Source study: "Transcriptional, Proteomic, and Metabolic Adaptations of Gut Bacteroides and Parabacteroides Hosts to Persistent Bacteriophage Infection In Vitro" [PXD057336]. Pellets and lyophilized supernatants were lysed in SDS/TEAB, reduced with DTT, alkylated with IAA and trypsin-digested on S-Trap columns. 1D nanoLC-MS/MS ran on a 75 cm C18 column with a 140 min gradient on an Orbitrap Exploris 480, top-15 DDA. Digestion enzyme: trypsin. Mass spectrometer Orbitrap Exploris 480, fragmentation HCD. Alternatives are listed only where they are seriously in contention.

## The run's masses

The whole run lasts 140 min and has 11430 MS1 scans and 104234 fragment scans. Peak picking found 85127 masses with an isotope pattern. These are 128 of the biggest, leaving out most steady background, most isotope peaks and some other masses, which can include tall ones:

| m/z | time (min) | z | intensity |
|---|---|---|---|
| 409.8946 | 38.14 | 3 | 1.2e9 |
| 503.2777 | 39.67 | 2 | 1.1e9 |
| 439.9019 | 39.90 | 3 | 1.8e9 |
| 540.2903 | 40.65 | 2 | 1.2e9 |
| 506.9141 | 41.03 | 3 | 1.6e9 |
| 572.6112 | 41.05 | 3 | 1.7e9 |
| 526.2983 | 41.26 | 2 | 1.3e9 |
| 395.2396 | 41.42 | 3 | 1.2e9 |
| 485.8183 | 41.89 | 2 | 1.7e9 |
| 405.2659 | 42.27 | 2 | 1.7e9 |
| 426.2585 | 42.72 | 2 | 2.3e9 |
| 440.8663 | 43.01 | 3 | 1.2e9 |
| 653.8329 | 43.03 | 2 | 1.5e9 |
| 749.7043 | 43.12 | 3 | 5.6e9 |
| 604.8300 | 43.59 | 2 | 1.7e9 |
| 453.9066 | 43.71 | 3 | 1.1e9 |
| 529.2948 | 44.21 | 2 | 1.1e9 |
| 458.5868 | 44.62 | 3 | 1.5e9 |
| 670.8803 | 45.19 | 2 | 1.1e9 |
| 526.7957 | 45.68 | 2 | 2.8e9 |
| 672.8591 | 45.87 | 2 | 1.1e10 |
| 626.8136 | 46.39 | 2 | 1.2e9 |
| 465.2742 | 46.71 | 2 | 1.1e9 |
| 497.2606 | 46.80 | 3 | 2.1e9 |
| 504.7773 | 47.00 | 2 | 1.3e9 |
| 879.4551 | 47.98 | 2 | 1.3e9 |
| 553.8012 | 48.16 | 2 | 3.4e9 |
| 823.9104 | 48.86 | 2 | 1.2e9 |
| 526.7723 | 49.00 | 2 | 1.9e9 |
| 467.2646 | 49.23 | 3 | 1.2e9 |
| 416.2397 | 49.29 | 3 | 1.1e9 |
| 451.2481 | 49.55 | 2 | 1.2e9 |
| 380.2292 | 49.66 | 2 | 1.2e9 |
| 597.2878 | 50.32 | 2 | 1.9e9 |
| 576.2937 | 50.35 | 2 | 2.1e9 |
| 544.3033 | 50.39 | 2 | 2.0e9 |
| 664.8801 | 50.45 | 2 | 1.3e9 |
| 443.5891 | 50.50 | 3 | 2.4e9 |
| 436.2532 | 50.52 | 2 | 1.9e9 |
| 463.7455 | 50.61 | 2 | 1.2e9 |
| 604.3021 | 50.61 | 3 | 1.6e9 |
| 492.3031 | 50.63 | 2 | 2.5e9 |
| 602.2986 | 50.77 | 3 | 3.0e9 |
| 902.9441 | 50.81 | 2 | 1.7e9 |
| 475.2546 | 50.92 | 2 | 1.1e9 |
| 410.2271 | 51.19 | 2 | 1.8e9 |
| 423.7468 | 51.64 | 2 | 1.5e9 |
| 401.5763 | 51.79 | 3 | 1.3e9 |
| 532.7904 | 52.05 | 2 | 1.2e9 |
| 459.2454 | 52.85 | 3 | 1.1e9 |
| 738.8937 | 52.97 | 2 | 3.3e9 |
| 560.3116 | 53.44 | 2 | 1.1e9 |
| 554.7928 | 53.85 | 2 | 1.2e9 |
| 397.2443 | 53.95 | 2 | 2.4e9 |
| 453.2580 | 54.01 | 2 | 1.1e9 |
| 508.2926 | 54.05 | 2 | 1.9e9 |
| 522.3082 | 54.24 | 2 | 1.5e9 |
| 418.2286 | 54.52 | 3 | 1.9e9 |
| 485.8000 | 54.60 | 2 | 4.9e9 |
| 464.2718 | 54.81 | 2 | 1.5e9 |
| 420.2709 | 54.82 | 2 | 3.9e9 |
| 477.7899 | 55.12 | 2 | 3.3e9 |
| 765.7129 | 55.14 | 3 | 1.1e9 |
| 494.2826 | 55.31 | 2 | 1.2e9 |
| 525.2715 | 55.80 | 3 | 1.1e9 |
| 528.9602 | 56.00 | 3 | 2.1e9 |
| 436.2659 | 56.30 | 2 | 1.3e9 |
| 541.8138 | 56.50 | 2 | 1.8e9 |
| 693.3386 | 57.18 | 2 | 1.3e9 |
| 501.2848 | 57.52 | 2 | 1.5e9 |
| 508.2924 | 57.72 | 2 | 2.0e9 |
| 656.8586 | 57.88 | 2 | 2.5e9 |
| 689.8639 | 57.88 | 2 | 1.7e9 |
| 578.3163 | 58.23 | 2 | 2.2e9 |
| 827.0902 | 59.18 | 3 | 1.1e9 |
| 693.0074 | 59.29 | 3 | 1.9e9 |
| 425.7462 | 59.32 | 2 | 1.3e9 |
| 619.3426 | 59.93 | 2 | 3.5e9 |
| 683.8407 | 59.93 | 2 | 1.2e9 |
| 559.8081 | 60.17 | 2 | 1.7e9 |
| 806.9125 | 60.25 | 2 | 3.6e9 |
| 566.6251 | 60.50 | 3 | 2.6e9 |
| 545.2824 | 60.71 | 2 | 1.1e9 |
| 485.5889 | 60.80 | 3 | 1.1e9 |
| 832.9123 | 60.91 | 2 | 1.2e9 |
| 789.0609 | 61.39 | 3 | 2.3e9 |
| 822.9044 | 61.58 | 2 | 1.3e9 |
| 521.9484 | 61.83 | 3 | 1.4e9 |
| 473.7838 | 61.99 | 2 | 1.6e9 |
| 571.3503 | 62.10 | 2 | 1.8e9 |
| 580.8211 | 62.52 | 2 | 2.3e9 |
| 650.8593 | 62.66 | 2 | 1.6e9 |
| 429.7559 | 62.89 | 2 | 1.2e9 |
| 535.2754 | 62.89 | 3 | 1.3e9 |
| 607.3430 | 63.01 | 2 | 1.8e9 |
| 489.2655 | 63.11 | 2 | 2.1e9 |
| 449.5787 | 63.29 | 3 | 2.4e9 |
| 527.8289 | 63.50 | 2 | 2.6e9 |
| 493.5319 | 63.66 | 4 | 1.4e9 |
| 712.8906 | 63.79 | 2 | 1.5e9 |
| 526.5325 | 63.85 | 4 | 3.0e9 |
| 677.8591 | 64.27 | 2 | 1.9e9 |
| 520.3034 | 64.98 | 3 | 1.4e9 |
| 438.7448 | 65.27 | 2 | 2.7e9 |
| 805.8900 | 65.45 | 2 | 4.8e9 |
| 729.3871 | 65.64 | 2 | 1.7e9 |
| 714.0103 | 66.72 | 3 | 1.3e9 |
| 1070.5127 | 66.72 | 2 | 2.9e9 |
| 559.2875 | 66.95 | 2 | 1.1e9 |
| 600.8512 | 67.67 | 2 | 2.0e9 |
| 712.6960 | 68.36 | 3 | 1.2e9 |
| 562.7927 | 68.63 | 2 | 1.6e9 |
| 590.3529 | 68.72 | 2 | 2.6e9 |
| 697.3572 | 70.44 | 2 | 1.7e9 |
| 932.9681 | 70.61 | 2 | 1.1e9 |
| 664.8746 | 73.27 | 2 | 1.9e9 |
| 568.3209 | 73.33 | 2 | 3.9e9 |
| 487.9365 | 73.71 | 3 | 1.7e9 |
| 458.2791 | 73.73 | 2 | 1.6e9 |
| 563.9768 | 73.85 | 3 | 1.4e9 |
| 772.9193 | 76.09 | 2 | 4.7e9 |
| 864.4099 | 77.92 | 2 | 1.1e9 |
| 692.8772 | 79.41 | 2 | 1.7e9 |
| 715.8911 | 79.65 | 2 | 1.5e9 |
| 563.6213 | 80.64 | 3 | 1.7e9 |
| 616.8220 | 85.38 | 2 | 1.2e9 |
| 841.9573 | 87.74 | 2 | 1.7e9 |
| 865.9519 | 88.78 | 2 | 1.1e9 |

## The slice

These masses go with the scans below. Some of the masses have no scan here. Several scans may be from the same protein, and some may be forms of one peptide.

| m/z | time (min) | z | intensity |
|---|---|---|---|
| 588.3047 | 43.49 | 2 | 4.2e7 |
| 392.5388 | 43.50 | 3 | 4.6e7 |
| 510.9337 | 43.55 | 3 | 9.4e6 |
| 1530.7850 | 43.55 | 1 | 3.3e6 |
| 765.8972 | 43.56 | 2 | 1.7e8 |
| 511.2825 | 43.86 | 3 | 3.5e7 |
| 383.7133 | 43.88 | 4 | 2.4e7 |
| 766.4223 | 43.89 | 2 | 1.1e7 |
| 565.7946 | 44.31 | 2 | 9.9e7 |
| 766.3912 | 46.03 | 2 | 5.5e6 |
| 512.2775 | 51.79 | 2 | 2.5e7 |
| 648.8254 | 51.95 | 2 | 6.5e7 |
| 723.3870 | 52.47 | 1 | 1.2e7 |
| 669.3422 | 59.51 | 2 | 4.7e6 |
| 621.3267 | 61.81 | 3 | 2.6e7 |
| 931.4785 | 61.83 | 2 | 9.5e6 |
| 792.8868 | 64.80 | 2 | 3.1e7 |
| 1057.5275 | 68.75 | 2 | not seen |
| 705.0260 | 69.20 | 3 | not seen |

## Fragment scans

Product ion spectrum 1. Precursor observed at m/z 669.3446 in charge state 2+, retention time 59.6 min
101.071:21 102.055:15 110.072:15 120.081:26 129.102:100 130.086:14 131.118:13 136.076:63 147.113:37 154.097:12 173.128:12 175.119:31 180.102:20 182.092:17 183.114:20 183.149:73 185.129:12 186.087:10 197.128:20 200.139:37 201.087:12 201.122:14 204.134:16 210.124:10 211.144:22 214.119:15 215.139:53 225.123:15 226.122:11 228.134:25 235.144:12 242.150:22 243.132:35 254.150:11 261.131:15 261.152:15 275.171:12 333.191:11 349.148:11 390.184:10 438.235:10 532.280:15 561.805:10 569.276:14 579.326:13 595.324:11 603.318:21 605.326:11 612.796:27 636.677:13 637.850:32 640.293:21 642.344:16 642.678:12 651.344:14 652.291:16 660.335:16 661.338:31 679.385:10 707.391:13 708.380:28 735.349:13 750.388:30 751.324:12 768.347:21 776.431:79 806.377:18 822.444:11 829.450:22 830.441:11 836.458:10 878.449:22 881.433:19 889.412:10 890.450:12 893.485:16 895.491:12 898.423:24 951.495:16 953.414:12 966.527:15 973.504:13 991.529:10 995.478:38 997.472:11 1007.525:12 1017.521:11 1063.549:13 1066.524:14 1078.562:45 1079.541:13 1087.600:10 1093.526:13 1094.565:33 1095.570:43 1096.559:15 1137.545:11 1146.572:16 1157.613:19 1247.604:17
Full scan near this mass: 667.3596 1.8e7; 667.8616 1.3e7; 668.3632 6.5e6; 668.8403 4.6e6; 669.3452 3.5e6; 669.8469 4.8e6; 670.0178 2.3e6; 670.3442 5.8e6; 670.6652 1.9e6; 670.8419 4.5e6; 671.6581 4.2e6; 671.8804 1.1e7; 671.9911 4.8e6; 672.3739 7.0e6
Annotated peaks: 129.102 is y1-H2O | 136.076 is immonium Y | 215.139 is a2 | 1095.570 is y9 isotope | 995.478 is y8 | 147.113 is y1 | 243.132 is b2 | 1094.565 is y9 | 101.071 is immonium Q | 640.293 is y5 | 768.347 is y6 | 881.433 is y7 | 660.335 is prec-NH3++ | 102.055 is a1 | 225.123 is b2-H2O | 261.152 is y2 | 130.086 is y1-NH3 | 751.324 is y6-NH3 | 595.324 is y10-H2O++ | 679.385 is b6-H2O | 438.235 is b4-H2O
Candidate: ELVNLQTDYNK selected as M+1 (prob. 99%)
Source protein: OmpA-like domain-containing protein (DWX27_17650, A0AAQ0LKJ0, Bacteroides intestinalis)

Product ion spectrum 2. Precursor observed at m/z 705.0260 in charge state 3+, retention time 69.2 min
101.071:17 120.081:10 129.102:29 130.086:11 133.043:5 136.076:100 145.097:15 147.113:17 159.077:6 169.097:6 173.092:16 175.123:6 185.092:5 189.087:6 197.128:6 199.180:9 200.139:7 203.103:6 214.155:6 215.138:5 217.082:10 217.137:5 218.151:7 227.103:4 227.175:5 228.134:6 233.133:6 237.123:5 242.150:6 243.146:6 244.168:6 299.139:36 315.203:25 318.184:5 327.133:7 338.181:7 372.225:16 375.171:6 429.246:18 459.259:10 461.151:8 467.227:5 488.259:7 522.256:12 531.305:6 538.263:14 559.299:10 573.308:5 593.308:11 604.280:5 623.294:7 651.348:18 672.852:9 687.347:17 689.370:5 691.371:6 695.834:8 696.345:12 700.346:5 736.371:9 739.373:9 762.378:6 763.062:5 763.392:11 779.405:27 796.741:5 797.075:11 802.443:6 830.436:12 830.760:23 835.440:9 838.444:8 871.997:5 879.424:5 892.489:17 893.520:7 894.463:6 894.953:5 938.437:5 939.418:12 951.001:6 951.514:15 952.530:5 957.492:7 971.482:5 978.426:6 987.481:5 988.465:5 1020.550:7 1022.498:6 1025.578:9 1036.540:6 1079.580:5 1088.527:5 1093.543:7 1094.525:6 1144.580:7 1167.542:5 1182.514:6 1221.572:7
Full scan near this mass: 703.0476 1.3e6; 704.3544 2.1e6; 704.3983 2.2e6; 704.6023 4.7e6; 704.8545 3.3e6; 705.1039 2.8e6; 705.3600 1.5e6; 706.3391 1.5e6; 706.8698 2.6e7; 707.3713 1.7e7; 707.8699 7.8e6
Annotated peaks: 136.076 is immonium Y | 779.405 is b7 | 651.348 is y5 | 892.489 is y7 | 101.071 is immonium Q | 173.092 is b2 | 145.097 is a2 | 538.263 is y4 | 338.181 is y2 | 1020.550 is y8 | 1221.572 is b11 | 762.378 is b7-NH3 | 467.227 is y3
Candidate: TALDKSYQDAQIQLAEYR (prob. 99%)
Source protein: OmpA-like domain-containing protein (DWX27_17650, A0AAQ0LKJ0, Bacteroides intestinalis)

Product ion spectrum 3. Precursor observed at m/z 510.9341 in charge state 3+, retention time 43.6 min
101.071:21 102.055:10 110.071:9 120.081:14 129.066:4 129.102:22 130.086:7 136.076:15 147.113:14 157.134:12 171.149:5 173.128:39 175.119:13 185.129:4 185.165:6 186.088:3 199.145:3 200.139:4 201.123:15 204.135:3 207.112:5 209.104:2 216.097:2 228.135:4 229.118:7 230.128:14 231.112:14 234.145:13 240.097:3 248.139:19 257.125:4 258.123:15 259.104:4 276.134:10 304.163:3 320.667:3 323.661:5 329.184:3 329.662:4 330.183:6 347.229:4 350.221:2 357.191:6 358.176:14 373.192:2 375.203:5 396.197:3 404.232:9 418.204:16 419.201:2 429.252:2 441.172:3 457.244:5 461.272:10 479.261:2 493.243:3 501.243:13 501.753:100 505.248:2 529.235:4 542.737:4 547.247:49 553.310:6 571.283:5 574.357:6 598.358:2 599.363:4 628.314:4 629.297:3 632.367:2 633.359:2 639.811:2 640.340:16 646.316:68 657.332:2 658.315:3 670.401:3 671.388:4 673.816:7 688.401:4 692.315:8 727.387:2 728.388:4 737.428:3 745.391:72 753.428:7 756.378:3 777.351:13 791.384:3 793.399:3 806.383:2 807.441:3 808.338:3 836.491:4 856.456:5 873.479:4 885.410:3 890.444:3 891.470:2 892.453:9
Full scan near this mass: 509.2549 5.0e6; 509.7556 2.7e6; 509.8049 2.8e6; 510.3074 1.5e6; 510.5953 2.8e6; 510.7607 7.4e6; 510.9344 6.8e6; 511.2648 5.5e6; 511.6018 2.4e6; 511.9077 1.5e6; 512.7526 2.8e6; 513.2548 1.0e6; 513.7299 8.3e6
Annotated peaks: 173.128 is a2 | 129.102 is y1-H2O | 101.071 is immonium Q | 201.123 is b2 | 147.113 is y1 | 234.145 is y2 | 461.272 is y4 | 130.086 is y1-NH3 | 574.357 is y5 | 571.283 is b5 | 457.244 is b4 | 856.456 is y8-NH3 | 688.401 is y6 | 728.388 is y7-NH3 | 347.229 is y3 | 873.479 is y8 | 329.184 is b3 | 658.315 is b6 | 657.332 is y12-NH3++
Candidate: SLQQNSQGNINISK (prob. 99%)
Source protein: OmpA-like domain-containing protein (DWX27_17650, A0AAQ0LKJ0, Bacteroides intestinalis)
Likely co-fragmented peptide: QFVVENER (2+), giving 175.119 is y1 | 276.134 is b2 | 304.163 is y2 | 375.203 is b3 | 418.204 is y3 | 547.247 is y4 | 646.316 is y5 | 892.453 is y7

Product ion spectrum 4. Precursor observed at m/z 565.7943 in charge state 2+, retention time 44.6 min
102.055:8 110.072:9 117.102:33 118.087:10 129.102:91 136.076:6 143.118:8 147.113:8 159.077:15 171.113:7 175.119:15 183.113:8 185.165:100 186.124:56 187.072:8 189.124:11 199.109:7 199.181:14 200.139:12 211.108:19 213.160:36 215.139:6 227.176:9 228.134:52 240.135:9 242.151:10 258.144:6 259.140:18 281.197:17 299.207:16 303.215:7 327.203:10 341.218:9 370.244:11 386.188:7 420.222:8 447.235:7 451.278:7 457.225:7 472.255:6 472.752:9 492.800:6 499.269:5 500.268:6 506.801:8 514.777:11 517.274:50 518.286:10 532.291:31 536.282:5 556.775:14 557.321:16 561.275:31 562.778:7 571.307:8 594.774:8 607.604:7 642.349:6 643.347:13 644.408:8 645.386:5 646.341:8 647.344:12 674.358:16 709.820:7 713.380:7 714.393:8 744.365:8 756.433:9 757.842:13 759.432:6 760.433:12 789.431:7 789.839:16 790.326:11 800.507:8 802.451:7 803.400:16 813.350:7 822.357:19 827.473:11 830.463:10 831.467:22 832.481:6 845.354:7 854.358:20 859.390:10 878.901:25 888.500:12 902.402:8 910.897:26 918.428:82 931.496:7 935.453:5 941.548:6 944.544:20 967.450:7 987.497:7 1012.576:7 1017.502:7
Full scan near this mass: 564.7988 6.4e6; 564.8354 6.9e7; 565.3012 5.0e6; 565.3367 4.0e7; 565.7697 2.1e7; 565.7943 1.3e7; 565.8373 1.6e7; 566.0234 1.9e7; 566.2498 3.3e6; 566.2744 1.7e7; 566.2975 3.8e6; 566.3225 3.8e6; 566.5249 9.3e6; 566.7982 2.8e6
Annotated peaks: 185.165 is a2 | 918.428 is y8 | 213.160 is b2 | 561.275 is y5 | 674.358 is y6 | 803.400 is y7 | 175.119 is y1 | 102.055 is immonium E | 1017.502 is y9 | 447.235 is y4 | 457.225 is b4
Candidate: LVDEINASNR (prob. 99%)
Source protein: OmpA-like domain-containing protein (DWX27_17650, A0AAQ0LKJ0, Bacteroides intestinalis)
Likely co-fragmented peptide: GKLAIEKEAAV (2+), giving 118.087 is y1 | 186.124 is b2 | 189.124 is y2 | 299.207 is b3 | 370.244 is b4 | 646.341 is y6 | 830.463 is y8

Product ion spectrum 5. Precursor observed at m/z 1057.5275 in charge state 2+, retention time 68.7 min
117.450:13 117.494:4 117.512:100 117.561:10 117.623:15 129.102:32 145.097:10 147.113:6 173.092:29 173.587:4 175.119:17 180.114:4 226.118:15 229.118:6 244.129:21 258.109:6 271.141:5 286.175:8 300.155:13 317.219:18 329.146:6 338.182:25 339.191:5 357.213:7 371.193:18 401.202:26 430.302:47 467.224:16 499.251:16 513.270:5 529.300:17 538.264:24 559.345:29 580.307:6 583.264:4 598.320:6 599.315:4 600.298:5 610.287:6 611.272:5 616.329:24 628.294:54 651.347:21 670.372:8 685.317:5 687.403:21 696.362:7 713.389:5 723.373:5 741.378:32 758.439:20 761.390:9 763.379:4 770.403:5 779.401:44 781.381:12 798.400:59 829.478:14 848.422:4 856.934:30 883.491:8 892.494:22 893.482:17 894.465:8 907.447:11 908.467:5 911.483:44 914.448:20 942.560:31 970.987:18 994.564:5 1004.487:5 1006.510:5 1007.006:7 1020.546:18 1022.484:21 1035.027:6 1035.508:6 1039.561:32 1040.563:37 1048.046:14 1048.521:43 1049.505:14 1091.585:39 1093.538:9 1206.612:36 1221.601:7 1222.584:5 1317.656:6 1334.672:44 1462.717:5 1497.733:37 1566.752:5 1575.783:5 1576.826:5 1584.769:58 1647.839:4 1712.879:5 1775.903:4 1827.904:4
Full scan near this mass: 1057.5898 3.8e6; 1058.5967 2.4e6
Annotated peaks: 1584.769 is y13 | 1334.672 is b12 | 779.401 is b7 | 1048.521 is prec-NH3++ | 1091.585 is y9 | 1497.733 is y12 | 1206.612 is y10 | 856.934 is y14++ | 173.092 is b2 | 401.202 is b4 | 338.182 is y2 | 616.329 is b6 | 538.264 is y4 | 892.494 is y7 | 244.129 is internal DK | 651.347 is y5 | 1022.484 is b9 | 914.448 is y15++ | 1020.546 is y8 | 970.987 is y16++ | 529.300 is b5 | 175.119 is y1 | 467.224 is y3 | 300.155 is internal ALD | 907.447 is b8 | 145.097 is a2 | 761.390 is b7-H2O | 286.175 is b3 | 357.213 is internal LDK | 1007.006 is y17++ isotope | 229.118 is internal LD | 598.320 is b6-H2O | 1462.717 is b13 | 1566.752 is y13-H2O | 1712.879 is y14 | 1006.510 is y17++ | 1575.783 is b14 | 1827.904 is y15 | 599.315 is b6-NH3 | 848.422 is y14-NH3++ | 1775.903 is b16
Candidate: TALDKSYQDAQIQLAEYR selected as M+1 (prob. 99%)
Source protein: OmpA-like domain-containing protein (DWX27_17650, A0AAQ0LKJ0, Bacteroides intestinalis)

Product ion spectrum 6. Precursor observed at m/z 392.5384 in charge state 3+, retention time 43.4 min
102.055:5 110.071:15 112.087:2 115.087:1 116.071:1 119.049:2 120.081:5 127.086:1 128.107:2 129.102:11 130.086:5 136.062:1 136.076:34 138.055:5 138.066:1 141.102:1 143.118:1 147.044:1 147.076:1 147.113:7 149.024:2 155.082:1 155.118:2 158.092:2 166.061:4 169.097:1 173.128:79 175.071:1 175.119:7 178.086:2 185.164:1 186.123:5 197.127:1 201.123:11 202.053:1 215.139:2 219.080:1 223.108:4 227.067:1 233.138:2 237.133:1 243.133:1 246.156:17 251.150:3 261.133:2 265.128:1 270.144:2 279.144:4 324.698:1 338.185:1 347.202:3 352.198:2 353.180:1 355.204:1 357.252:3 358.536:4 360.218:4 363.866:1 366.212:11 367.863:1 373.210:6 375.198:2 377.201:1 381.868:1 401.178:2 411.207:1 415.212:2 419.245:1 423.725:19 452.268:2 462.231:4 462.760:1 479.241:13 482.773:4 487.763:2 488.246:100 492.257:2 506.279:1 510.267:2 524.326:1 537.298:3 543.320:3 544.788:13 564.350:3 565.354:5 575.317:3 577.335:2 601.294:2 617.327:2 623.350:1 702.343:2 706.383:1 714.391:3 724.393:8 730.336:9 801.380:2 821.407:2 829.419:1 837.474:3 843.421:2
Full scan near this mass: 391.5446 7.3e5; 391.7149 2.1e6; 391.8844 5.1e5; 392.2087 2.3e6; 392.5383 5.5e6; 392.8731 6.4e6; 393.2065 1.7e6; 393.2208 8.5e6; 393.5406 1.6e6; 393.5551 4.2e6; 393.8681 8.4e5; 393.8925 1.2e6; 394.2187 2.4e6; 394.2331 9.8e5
Annotated peaks: 488.246 is y8++ | 173.128 is a2 | 423.725 is y7++ | 246.156 is y2 | 544.788 is y9++ | 479.241 is y8-H2O++ | 366.212 is y6++ | 201.123 is b2 | 175.119 is y1 | 102.055 is immonium E | 223.108 is y4-NH3++ | 462.231 is y4 | 575.317 is y5 | 158.092 is y1-NH3 | 601.294 is b5 | 215.139 is internal LE-CO | 112.087 is immonium R-NH3 | 415.212 is y7-NH3++ | 375.198 is y3 | 401.178 is internal EDR | 243.133 is internal LE | 829.419 is y7-NH3
Candidate: SLEDRLSEAR (prob. 99%)
Source protein: OmpA-like domain-containing protein (DWX27_17650, A0AAQ0LKJ0, Bacteroides intestinalis)
Likely co-fragmented peptide: YSSLTLHPEK (3+), giving 147.113 is y1 | 373.210 is y3 | 510.267 is y4 | 623.350 is y5 | 724.393 is y6

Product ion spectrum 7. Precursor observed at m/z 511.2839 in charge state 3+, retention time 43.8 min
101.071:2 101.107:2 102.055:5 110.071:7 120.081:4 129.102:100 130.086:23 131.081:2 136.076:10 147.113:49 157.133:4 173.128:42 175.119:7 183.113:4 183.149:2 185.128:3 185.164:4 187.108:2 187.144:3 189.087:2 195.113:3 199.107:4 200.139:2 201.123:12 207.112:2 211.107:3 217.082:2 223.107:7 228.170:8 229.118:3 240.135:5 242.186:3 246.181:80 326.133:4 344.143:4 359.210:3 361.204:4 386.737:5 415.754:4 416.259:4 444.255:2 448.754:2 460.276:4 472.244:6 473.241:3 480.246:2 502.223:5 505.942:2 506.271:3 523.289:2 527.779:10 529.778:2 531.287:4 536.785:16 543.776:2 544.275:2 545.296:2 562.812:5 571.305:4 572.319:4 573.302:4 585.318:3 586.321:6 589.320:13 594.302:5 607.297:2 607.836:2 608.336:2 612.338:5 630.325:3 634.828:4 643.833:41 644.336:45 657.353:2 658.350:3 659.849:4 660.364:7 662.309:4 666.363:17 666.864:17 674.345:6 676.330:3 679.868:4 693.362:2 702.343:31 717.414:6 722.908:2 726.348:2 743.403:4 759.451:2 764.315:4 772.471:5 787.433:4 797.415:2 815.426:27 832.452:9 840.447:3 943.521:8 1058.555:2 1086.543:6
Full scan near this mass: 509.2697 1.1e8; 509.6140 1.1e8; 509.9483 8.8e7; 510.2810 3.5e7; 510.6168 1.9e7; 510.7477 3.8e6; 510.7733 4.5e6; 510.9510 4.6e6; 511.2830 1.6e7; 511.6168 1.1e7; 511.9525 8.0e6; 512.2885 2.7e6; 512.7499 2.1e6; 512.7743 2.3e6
Annotated peaks: 129.102 is y1-H2O | 246.181 is y2 | 147.113 is y1 | 644.336 is b11++ isotope | 173.128 is a2 | 643.833 is b11++ | 702.343 is b6 | 815.426 is b7 | 130.086 is y1-NH3 | 666.864 is y11++ isotope | 666.363 is y11++ | 536.785 is b9++ | 589.320 is y5 | 201.123 is b2 | 527.779 is b9-H2O++ | 943.521 is b8 | 228.170 is y2-H2O | 717.414 is y6 | 472.244 is internal KEVD | 674.345 is a6 | 586.321 is b10++ | 502.223 is internal SREE | 102.055 is immonium E | 460.276 is y4 | 634.828 is b11-H2O++ | 416.259 is a4 | 183.113 is b2-H2O | 573.302 is b5 | 415.754 is y7++ | 571.305 is y5-H2O | 361.204 is y3 | 787.433 is a7 | 326.133 is internal EVD-H2O | 344.143 is internal EVD | 211.107 is internal EV-H2O | 229.118 is internal EV | 242.186 is internal LK | 359.210 is y6++ | 101.107 is immonium K | 722.908 is y12++ | 797.415 is b7-H2O | 444.255 is b4 | 693.362 is b12++ | 657.353 is y11-H2O++
Candidate: SLSREELKEVDVK (prob. 99%)
Source protein: OmpA-like domain-containing protein (DWX27_17650, A0AAQ0LKJ0, Bacteroides intestinalis)

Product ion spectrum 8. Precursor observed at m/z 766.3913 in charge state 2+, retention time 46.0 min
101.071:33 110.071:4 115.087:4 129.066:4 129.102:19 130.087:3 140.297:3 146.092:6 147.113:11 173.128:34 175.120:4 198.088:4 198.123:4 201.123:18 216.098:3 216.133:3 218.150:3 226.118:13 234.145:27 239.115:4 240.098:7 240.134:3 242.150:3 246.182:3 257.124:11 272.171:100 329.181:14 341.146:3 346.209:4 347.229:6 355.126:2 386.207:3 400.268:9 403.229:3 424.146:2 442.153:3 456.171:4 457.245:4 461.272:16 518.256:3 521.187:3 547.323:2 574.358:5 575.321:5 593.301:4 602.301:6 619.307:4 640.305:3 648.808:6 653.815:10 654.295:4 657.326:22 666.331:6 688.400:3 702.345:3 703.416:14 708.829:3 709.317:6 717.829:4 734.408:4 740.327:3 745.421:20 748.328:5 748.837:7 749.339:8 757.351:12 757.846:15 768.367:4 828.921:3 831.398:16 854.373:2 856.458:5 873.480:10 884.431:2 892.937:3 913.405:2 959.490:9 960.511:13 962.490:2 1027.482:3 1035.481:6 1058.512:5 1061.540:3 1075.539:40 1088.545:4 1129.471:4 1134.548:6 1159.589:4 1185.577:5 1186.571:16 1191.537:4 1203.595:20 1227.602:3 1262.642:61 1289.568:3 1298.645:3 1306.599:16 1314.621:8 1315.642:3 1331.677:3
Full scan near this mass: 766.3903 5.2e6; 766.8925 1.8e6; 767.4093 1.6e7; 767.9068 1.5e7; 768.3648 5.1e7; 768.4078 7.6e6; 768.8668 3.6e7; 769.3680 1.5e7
Against scan 3, the neutral mass is about 0.99 Da heavier. Recurring here: scan 3's b4, y1, y2, y3, y4, y5, y6 and y8.
Annotated peaks: 1075.539 is y10 | 173.128 is a2 | 101.071 is immonium Q | 234.145 is y2 | 657.326 is y12-H2O++ | 745.421 is y7 | 1203.595 is y11 | 129.102 is y1-H2O | 201.123 is b2 | 1186.571 is y11-NH3 | 461.272 is y4 | 329.181 is b3 | 960.511 is y9 | 147.113 is y1 | 873.480 is y8 | 1314.621 is y12-NH3 | 666.331 is y12++ | 347.229 is y3 | 602.301 is y11++ | 574.358 is y5 | 1185.577 is y11-H2O | 1058.512 is y10-NH3 | 856.458 is y8-NH3 | 457.245 is b4 | 593.301 is y11-H2O++ | 216.133 is y2-H2O | 688.400 is y6 | 130.087 is y1-NH3 | 1298.645 is b12
Candidate: SLQQN(deam)SQGNINISK (prob. 99%)
Source protein: OmpA-like domain-containing protein (DWX27_17650, A0AAQ0LKJ0, Bacteroides intestinalis)

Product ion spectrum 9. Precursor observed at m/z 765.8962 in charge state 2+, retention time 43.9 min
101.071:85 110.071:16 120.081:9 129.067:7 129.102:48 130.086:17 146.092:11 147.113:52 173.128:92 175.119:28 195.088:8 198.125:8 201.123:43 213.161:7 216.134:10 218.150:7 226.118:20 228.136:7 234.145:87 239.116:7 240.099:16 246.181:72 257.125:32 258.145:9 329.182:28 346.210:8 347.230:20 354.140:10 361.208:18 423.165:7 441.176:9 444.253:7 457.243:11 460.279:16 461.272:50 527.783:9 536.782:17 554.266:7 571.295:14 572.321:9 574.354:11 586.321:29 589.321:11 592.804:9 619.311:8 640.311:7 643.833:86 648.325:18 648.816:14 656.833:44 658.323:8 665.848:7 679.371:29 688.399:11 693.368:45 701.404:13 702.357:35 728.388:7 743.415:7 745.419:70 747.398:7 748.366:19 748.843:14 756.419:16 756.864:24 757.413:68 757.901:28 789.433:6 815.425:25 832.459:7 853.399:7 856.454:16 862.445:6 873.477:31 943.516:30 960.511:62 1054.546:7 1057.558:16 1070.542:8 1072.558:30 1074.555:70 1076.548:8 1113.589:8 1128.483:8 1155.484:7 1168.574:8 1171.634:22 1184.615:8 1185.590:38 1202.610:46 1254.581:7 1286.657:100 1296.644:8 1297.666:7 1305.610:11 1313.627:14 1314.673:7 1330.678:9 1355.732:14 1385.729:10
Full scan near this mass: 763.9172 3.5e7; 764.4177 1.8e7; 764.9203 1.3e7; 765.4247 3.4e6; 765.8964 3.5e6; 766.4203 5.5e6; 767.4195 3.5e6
The same neutral mass as scan 3, in a different charge state and at about the same time. Shared peaks include scan 3's b6, y1, y2, y3, y4, y5, y6 and y8.
Annotated peaks: 173.128 is a2 | 234.145 is y2 | 101.071 is immonium Q | 1074.555 is y10 | 745.419 is y7 | 960.511 is y9 | 147.113 is y1 | 461.272 is y4 | 129.102 is y1-H2O | 1202.610 is y11 | 656.833 is y12-H2O++ | 201.123 is b2 | 1185.590 is y11-NH3 | 257.125 is internal QQ | 873.477 is y8 | 329.182 is b3 | 347.230 is y3 | 130.086 is y1-NH3 | 856.454 is y8-NH3 | 574.354 is y5 | 688.399 is y6 | 457.243 is b4 | 216.134 is y2-H2O | 1330.678 is y12 | 592.804 is y11-H2O++ | 658.323 is b6 | 1184.615 is y11-H2O | 1297.666 is b12 | 665.848 is y12++ | 640.311 is b6-H2O | 728.388 is y7-NH3 | 228.136 is internal NI
Candidate: SLQQNSQGNINISK (prob. 99%)
Source protein: OmpA-like domain-containing protein (DWX27_17650, A0AAQ0LKJ0, Bacteroides intestinalis)
Likely co-fragmented peptide: SLSREELKEVDVK (2+), giving 246.181 is y2 | 361.208 is y3 | 444.253 is b4 | 460.279 is y4 | 589.321 is y5 | 815.425 is b7 | 943.516 is b8 | 1072.558 is b9 | 1171.634 is b10 | 1286.657 is b11 | 1385.729 is b12

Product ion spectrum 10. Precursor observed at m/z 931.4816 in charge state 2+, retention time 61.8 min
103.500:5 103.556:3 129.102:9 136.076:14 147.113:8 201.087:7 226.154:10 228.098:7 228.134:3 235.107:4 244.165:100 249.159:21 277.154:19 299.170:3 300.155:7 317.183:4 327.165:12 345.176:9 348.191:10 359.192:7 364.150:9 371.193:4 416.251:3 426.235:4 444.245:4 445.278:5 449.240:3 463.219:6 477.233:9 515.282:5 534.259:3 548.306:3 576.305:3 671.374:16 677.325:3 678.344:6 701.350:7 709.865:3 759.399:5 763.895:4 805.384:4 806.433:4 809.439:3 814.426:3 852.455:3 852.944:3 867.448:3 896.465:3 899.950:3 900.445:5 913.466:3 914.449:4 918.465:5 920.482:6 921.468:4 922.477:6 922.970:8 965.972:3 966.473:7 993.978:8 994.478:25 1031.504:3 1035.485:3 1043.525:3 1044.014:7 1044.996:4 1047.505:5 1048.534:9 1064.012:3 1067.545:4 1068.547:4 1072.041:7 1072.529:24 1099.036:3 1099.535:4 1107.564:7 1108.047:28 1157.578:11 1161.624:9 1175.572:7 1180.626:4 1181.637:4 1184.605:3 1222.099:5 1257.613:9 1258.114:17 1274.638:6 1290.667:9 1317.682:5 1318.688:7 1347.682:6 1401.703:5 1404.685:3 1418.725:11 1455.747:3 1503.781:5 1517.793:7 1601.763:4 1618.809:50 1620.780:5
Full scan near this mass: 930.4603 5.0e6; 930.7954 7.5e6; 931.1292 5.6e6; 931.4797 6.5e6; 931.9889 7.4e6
Annotated peaks: 244.165 is y2 | 1618.809 is b15 | 136.076 is immonium Y | 327.165 is b4-H2O | 1418.725 is y12 | 226.154 is y2-H2O | 1290.667 is y11 | 345.176 is b4 | 1048.534 is y9 | 1161.624 is y10 | 129.102 is y1-H2O | 922.970 is prec-NH3++ | 147.113 is y1 | 359.192 is y3 | 1517.793 is y13 | 228.098 is b3-H2O | 701.350 is b7 | 920.482 is y8 | 678.344 is y6 | 922.477 is prec-H2O++ | 1347.682 is b12 | 1503.781 is b14 | 515.282 is y5 | 759.399 is y13++ | 1401.703 is y12-NH3 | 426.235 is b5-H2O | 444.245 is b5 | 1601.763 is b15-NH3 | 806.433 is y7 | 371.193 is internal QEL | 317.183 is a4 | 709.865 is y12++ | 814.426 is b8 | 416.251 is a5 | 228.134 is internal VQ | 1031.504 is y9-NH3 | 852.455 is y15++
Candidate: ASSVVQELQNKYGVDPK (prob. 90%)
Source protein: OmpA-like domain-containing protein (DWX27_17650, A0AAQ0LKJ0, Bacteroides intestinalis)
Likely co-fragmented peptide: IYAEVAGVGMSADAHHLTASHPEGLGAK (3+), giving 277.154 is b2 | 348.191 is b3 | 445.278 is y5 | 477.233 is b4 | 576.305 is b5 | 671.374 is y7 | 1067.545 is y11 | 1180.626 is y12 | 1317.682 is y13

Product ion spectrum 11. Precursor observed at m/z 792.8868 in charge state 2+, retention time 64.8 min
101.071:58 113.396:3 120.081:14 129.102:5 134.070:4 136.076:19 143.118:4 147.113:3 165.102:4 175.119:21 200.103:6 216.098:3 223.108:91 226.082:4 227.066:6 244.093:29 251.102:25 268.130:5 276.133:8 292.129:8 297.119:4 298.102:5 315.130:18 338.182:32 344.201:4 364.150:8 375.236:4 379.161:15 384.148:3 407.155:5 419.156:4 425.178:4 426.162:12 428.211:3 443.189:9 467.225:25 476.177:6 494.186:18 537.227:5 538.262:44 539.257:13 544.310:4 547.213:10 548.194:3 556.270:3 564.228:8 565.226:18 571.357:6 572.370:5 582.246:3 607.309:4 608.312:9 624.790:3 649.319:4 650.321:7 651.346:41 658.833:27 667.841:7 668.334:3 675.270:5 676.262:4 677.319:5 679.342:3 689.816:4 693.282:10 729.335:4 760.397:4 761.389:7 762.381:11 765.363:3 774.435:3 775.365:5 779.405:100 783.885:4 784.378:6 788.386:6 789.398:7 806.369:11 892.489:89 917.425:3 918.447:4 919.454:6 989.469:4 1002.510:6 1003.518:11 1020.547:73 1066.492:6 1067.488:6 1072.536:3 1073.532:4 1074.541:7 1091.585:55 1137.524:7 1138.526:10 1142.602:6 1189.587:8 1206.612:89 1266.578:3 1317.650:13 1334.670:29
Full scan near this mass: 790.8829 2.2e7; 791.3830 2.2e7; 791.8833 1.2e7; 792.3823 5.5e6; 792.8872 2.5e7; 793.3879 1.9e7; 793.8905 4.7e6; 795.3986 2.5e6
Compared with scan 2, this peptide measures about 528.30 Da lighter. Shared peaks include scan 2's y2, y3, y4, y5, y7 and y8. Shifted by that mass: that scan's b7 to 251.102 (b2 here), b11 to 693.282 (b6 here).
Annotated peaks: 779.405 is y6 | 223.108 is a2 | 892.489 is y7 | 1206.612 is y10 | 1020.547 is y8 | 101.071 is immonium Q | 1091.585 is y9 | 538.262 is y4 | 651.346 is y5 | 338.182 is y2 | 1334.670 is y11 | 244.093 is internal QD | 658.833 is y11-H2O++ | 251.102 is b2 | 467.225 is y3 | 175.119 is y1 | 136.076 is immonium Y | 315.130 is internal QDA | 494.186 is b4 | 565.226 is b5 | 379.161 is b3 | 1317.650 is y11-NH3 | 806.369 is b7 | 762.381 is y6-NH3 | 1003.518 is y8-NH3 | 693.282 is b6 | 547.213 is b5-H2O | 443.189 is internal QDAQ | 1189.587 is y10-NH3 | 292.129 is internal YQ | 364.150 is internal AEY | 761.389 is y6-H2O | 667.841 is y11++ | 200.103 is internal AQ | 784.378 is prec-NH3++ | 476.177 is b4-H2O | 407.155 is internal YQD | 675.270 is b6-H2O | 537.227 is a5 | 676.262 is b6-NH3 | 783.885 is prec-H2O++ | 548.194 is b5-NH3 | 428.211 is internal DAQI | 216.098 is internal QD-CO
Candidate: SYQDAQIQLAEYR (prob. 99%)
Source protein: OmpA-like domain-containing protein (DWX27_17650, A0AAQ0LKJ0, Bacteroides intestinalis)

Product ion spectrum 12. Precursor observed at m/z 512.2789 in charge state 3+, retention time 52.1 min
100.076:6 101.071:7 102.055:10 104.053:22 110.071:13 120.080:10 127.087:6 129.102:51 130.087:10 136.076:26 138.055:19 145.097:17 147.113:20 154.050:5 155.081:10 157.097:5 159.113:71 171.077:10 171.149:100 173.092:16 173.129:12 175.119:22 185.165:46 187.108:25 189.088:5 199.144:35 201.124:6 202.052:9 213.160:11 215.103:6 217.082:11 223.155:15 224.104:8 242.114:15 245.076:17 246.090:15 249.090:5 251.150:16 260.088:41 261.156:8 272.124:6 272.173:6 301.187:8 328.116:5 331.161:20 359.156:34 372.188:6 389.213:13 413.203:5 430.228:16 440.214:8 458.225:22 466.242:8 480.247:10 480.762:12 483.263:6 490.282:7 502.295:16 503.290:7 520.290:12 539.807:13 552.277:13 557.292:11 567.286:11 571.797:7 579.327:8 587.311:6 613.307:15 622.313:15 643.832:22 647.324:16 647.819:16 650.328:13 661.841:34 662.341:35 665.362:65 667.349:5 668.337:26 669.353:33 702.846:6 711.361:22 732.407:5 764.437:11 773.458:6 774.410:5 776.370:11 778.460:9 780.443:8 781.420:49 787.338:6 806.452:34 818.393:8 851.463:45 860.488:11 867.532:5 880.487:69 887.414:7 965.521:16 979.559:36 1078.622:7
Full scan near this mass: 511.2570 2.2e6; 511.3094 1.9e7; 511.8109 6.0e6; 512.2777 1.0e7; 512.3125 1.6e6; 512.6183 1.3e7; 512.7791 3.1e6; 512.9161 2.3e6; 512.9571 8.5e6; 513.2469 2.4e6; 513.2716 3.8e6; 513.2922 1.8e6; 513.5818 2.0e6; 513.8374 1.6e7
Against scan 4, the neutral mass is about 404.24 Da heavier. The peaks in common include scan 4's b2. Shifted by that mass: scan 4's y4 to 851.463 (y7 here), y5 to 965.521 (y8 here), y6 to 1078.622 (y9 here).
Annotated peaks: 129.102 is y1-H2O | 185.165 is a2 | 851.463 is y7 | 662.341 is y11++ isotope | 661.841 is y11++ | 136.076 is immonium Y | 711.361 is y12++ | 147.113 is y1 | 965.521 is y8 | 539.807 is y9++ | 213.160 is b2 | 102.055 is immonium E | 130.087 is y1-NH3 | 780.443 is y6 | 1078.622 is y9 | 483.263 is y8++
Candidate: LVDEINASNRYIK (prob. 99%)
Source protein: OmpA-like domain-containing protein (DWX27_17650, A0AAQ0LKJ0, Bacteroides intestinalis)

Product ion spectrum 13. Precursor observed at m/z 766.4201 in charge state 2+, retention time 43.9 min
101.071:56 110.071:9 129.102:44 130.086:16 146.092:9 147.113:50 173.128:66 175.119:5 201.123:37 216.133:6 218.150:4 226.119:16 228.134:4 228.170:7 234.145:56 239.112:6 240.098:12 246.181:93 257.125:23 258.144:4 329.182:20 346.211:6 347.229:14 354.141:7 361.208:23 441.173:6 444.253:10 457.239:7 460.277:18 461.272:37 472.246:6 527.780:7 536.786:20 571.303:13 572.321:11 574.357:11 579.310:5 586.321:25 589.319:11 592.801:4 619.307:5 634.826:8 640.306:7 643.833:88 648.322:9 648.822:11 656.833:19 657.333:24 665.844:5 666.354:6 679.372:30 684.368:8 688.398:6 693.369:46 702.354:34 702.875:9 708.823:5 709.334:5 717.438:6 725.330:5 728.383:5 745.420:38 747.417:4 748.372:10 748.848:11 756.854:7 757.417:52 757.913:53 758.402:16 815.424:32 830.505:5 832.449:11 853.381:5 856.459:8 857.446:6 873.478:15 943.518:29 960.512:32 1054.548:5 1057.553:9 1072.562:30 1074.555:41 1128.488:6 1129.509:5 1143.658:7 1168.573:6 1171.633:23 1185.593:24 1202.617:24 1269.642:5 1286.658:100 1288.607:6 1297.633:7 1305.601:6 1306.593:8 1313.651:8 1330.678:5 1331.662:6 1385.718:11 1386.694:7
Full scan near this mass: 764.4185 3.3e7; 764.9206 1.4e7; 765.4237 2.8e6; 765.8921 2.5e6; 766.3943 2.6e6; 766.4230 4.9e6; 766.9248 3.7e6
The same neutral mass as scan 7, at another charge and at about the same time. Shared peaks include that scan's b11++, b12++, y1, y2, y3, y4, y5 and y11++.
Annotated peaks: 1286.658 is b11 | 246.181 is y2 | 643.833 is b11++ | 173.128 is a2 | 757.913 is prec-NH3++ | 757.417 is prec-H2O++ | 147.113 is y1 | 693.369 is b12++ | 129.102 is y1-H2O | 201.123 is b2 | 815.424 is b7 | 1072.562 is b9 | 943.518 is b8 | 586.321 is b10++ | 361.208 is y3 | 1171.633 is b10 | 536.786 is b9++ | 460.277 is y4 | 130.086 is y1-NH3 | 571.303 is y5-H2O | 1385.718 is b12 | 589.319 is y5 | 444.253 is b4 | 684.368 is b12-H2O++ | 634.826 is b11-H2O++ | 228.170 is y2-H2O | 527.780 is b9-H2O++ | 666.354 is y11++ | 1054.548 is b9-H2O | 1269.642 is b11-NH3 | 830.505 is y7 | 258.144 is internal KE
Candidate: SLSREELKEVDVK (prob. 99%)
Source protein: OmpA-like domain-containing protein (DWX27_17650, A0AAQ0LKJ0, Bacteroides intestinalis)
Likely co-fragmented peptide: SLQQNSQGNINISK (2+), giving 234.145 is y2 | 329.182 is b3 | 347.229 is y3 | 457.239 is b4 | 461.272 is y4 | 574.357 is y5 | 688.398 is y6 | 745.420 is y7 | 873.478 is y8 | 960.512 is y9 | 1074.555 is y10 | 1202.617 is y11 | 1330.678 is y12

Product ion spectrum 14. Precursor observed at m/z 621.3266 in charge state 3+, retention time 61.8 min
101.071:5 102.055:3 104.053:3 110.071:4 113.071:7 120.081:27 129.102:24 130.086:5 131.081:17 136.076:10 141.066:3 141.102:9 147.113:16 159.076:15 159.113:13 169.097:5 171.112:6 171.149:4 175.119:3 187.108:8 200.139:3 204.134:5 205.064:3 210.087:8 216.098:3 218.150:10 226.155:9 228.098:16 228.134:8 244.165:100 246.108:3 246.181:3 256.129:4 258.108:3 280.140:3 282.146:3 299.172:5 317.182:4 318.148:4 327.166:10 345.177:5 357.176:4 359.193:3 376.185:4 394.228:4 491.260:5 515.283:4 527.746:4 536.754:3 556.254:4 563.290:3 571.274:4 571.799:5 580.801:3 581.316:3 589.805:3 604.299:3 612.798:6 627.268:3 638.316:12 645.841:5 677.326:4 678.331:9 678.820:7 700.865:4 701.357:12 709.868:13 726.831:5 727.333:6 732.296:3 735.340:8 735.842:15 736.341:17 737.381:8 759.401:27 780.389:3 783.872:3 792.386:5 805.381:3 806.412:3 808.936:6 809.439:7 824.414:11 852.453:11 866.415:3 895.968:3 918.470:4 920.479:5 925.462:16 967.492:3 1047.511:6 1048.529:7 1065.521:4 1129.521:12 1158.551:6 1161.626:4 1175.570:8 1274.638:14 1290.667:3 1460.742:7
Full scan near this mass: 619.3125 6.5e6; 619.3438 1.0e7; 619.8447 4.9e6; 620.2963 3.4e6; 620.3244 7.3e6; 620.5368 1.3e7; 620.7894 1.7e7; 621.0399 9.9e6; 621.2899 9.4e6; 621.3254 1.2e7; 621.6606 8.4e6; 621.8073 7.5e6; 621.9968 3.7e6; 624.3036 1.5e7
Same neutral mass as scan 10, at another charge and at about the same time. Shared peaks include that scan's y3, y5, y8, y10, y11, y12++, y13++ and y15++.
Annotated peaks: 244.165 is y2 | 759.401 is y13++ | 129.102 is y1-H2O | 131.081 is a2 | 925.462 is b9-NH3 | 228.098 is b3-H2O | 147.113 is y1 | 159.076 is b2 | 159.113 is internal SV-CO | 709.868 is y12++ | 852.453 is y15++ | 327.166 is b4-H2O | 136.076 is immonium Y | 226.155 is y2-H2O | 187.108 is internal SV | 228.134 is internal VQ | 809.439 is y14++ isotope | 808.936 is y14++ | 169.097 is internal SV-H2O | 101.071 is immonium Q | 645.841 is y11++ | 130.086 is y1-NH3 | 920.479 is y8 | 345.177 is b4 | 317.182 is a4 | 700.865 is y12-H2O++ | 515.283 is y5 | 1161.626 is y10 | 357.176 is internal VQE | 895.968 is y16++ | 258.108 is internal QE | 581.316 is y10++ | 200.139 is internal VQ-CO | 1290.667 is y11 | 359.193 is y3 | 246.108 is b3 | 141.066 is b2-H2O | 102.055 is immonium E
Candidate: ASSVVQELQNKYGVDPK (prob. 98%)
Source protein: OmpA-like domain-containing protein (DWX27_17650, A0AAQ0LKJ0, Bacteroides intestinalis)
Likely co-fragmented peptide: IGM(ox)TSVFSAEGK (2+), giving 171.112 is b2 | 204.134 is y2 | 318.148 is b3 | 638.316 is y6 | 737.381 is y7 | 824.414 is y8 | 1129.521 is y11

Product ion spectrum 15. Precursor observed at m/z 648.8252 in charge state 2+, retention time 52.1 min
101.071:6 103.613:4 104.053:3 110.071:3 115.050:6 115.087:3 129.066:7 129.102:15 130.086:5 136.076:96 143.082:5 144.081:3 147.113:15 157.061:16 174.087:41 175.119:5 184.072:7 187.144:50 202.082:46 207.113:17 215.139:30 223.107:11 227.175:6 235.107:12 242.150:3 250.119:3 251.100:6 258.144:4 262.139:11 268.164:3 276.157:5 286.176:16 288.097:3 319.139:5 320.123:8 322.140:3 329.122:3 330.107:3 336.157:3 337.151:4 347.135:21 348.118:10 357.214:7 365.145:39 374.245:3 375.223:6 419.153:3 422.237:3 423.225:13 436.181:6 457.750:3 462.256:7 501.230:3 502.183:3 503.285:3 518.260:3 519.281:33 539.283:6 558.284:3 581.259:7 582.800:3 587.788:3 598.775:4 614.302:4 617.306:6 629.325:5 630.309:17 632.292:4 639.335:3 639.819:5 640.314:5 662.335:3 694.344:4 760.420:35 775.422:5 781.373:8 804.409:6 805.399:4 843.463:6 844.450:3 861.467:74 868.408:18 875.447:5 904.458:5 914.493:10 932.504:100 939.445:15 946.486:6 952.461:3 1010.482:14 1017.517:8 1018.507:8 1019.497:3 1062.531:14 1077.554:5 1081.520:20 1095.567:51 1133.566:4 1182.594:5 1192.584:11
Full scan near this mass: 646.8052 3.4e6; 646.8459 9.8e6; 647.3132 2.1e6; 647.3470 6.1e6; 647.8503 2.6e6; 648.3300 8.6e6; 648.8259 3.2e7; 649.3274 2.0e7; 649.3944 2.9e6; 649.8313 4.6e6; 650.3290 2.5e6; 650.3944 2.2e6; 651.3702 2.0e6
Annotated peaks: 932.504 is y9 | 136.076 is immonium Y | 861.467 is y8 | 1095.567 is y10 | 202.082 is b2 | 174.087 is a2 | 365.145 is b3 | 760.420 is y7 | 519.281 is y5 | 347.135 is b3-H2O | 207.113 is internal YA-CO | 630.309 is y6-NH3 | 129.102 is y1-H2O | 147.113 is y1 | 235.107 is internal YA | 223.107 is internal SY-CO | 262.139 is y2 | 914.493 is y9-H2O | 348.118 is b3-NH3 | 462.256 is y4 | 184.072 is b2-H2O | 357.214 is y3-H2O | 251.100 is internal SY | 436.181 is b4 | 101.071 is immonium Q | 843.463 is y8-H2O | 375.223 is y3 | 539.283 is y10-H2O++ | 629.325 is y6-H2O | 640.314 is prec-NH3++ | 1182.594 is y11 | 130.086 is y1-NH3 | 1077.554 is y10-H2O | 639.819 is prec-H2O++ | 337.151 is a3 | 258.144 is internal GSL | 336.157 is internal YAT | 582.800 is y11-H2O++ | 322.140 is internal SYA | 419.153 is b4-NH3 | 457.750 is y9-H2O++ | 242.150 is internal LQ
Candidate: NSYATLQGSLDK (prob. 99%)
Source protein: OmpA-like domain-containing protein (DWX27_17650, A0AAQ0LKJ0, Bacteroides intestinalis)
Likely co-fragmented peptide: TLAAASSLGM(ox)TEK (2+), giving 215.139 is b2 | 276.157 is y2 | 286.176 is b3 | 581.259 is y5 | 694.344 is y6 | 781.373 is y7 | 868.408 is y8 | 939.445 is y9 | 1010.482 is y10 | 1081.520 is y11

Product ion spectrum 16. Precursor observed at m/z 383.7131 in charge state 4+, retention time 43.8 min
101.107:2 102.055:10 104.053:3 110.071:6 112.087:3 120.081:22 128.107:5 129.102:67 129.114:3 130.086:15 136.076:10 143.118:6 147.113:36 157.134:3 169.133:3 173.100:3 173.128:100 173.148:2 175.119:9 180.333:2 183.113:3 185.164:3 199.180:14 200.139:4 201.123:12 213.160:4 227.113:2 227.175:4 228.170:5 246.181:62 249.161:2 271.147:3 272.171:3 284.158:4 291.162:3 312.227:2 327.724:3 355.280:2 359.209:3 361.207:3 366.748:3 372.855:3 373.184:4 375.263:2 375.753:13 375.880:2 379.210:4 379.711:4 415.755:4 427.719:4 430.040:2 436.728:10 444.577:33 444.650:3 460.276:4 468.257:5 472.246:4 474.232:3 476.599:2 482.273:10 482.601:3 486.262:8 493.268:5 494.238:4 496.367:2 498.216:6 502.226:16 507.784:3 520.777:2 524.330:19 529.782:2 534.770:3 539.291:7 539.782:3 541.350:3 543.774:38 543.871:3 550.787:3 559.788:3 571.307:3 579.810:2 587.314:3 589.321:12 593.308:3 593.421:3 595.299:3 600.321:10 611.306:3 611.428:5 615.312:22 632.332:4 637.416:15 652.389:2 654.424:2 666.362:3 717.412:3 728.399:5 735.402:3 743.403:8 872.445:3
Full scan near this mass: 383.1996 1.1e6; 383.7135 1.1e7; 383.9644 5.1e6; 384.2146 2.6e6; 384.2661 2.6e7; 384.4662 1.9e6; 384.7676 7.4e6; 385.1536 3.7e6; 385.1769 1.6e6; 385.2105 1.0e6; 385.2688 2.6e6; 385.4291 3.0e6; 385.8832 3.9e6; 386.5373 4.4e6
Same neutral mass as scan 13, at another charge and at about the same time. Shared peaks include that scan's b2, y1, y2, y3, y4, y5 and y11++.
Annotated peaks: 173.128 is a2 | 129.102 is y1-H2O | 246.181 is y2 | 147.113 is y1 | 444.577 is y11+++ | 502.226 is internal SREE | 130.086 is y1-NH3 | 589.321 is y5 | 201.123 is b2 | 482.273 is y12+++ | 102.055 is immonium E | 228.170 is y2-H2O | 460.276 is y4 | 415.755 is y7++ | 379.210 is prec-H2O++++ | 373.184 is internal SRE | 112.087 is immonium R-NH3 | 361.207 is y3 | 717.412 is y6 | 183.113 is b2-H2O | 359.209 is y6++ | 666.362 is y11++ | 571.307 is y5-H2O | 129.114 is immonium R | 101.107 is immonium K
Candidate: SLSREELKEVDVK (prob. 99%)
Source protein: OmpA-like domain-containing protein (DWX27_17650, A0AAQ0LKJ0, Bacteroides intestinalis)

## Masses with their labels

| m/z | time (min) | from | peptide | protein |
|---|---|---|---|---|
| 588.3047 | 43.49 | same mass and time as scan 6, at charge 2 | SLEDRLSEAR | OmpA-like domain-containing protein (A0AAQ0LKJ0) |
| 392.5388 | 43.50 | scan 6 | SLEDRLSEAR | OmpA-like domain-containing protein (A0AAQ0LKJ0) |
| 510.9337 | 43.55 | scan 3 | SLQQNSQGNINISK | OmpA-like domain-containing protein (A0AAQ0LKJ0) |
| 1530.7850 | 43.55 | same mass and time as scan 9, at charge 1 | SLQQNSQGNINISK | OmpA-like domain-containing protein (A0AAQ0LKJ0) |
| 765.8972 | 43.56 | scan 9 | SLQQNSQGNINISK | OmpA-like domain-containing protein (A0AAQ0LKJ0) |
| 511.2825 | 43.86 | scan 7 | SLSREELKEVDVK | OmpA-like domain-containing protein (A0AAQ0LKJ0) |
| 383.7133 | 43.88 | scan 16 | SLSREELKEVDVK | OmpA-like domain-containing protein (A0AAQ0LKJ0) |
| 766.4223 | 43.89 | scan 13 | SLSREELKEVDVK | OmpA-like domain-containing protein (A0AAQ0LKJ0) |
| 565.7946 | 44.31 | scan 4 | LVDEINASNR | OmpA-like domain-containing protein (A0AAQ0LKJ0) |
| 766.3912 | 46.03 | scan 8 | SLQQN(deam)SQGNINISK | OmpA-like domain-containing protein (A0AAQ0LKJ0) |
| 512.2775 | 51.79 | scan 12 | LVDEINASNRYIK | OmpA-like domain-containing protein (A0AAQ0LKJ0) |
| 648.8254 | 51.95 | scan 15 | NSYATLQGSLDK | OmpA-like domain-containing protein (A0AAQ0LKJ0) |
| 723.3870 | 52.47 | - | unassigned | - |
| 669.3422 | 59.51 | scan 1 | ELVNLQTDYNK selected as M+1 | OmpA-like domain-containing protein (A0AAQ0LKJ0) |
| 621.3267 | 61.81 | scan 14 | ASSVVQELQNKYGVDPK | OmpA-like domain-containing protein (A0AAQ0LKJ0) |
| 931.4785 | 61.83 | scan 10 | ASSVVQELQNKYGVDPK | OmpA-like domain-containing protein (A0AAQ0LKJ0) |
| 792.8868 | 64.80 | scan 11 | SYQDAQIQLAEYR | OmpA-like domain-containing protein (A0AAQ0LKJ0) |
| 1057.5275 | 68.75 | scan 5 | TALDKSYQDAQIQLAEYR selected as M+1 | OmpA-like domain-containing protein (A0AAQ0LKJ0) |
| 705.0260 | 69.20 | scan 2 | TALDKSYQDAQIQLAEYR | OmpA-like domain-containing protein (A0AAQ0LKJ0) |

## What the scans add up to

- Scans 1, 2, 3, 4, 5, 6, 7, 8, 9, 10, 11, 12, 13, 14, 15 and 16: 10 peptides of OmpA-like domain-containing protein (DWX27_17650, A0AAQ0LKJ0, Bacteroides intestinalis). These scans cover residues 26-36, 42-59, 64-73, 81-119, 142-154 and 227-243 of its 299 residues.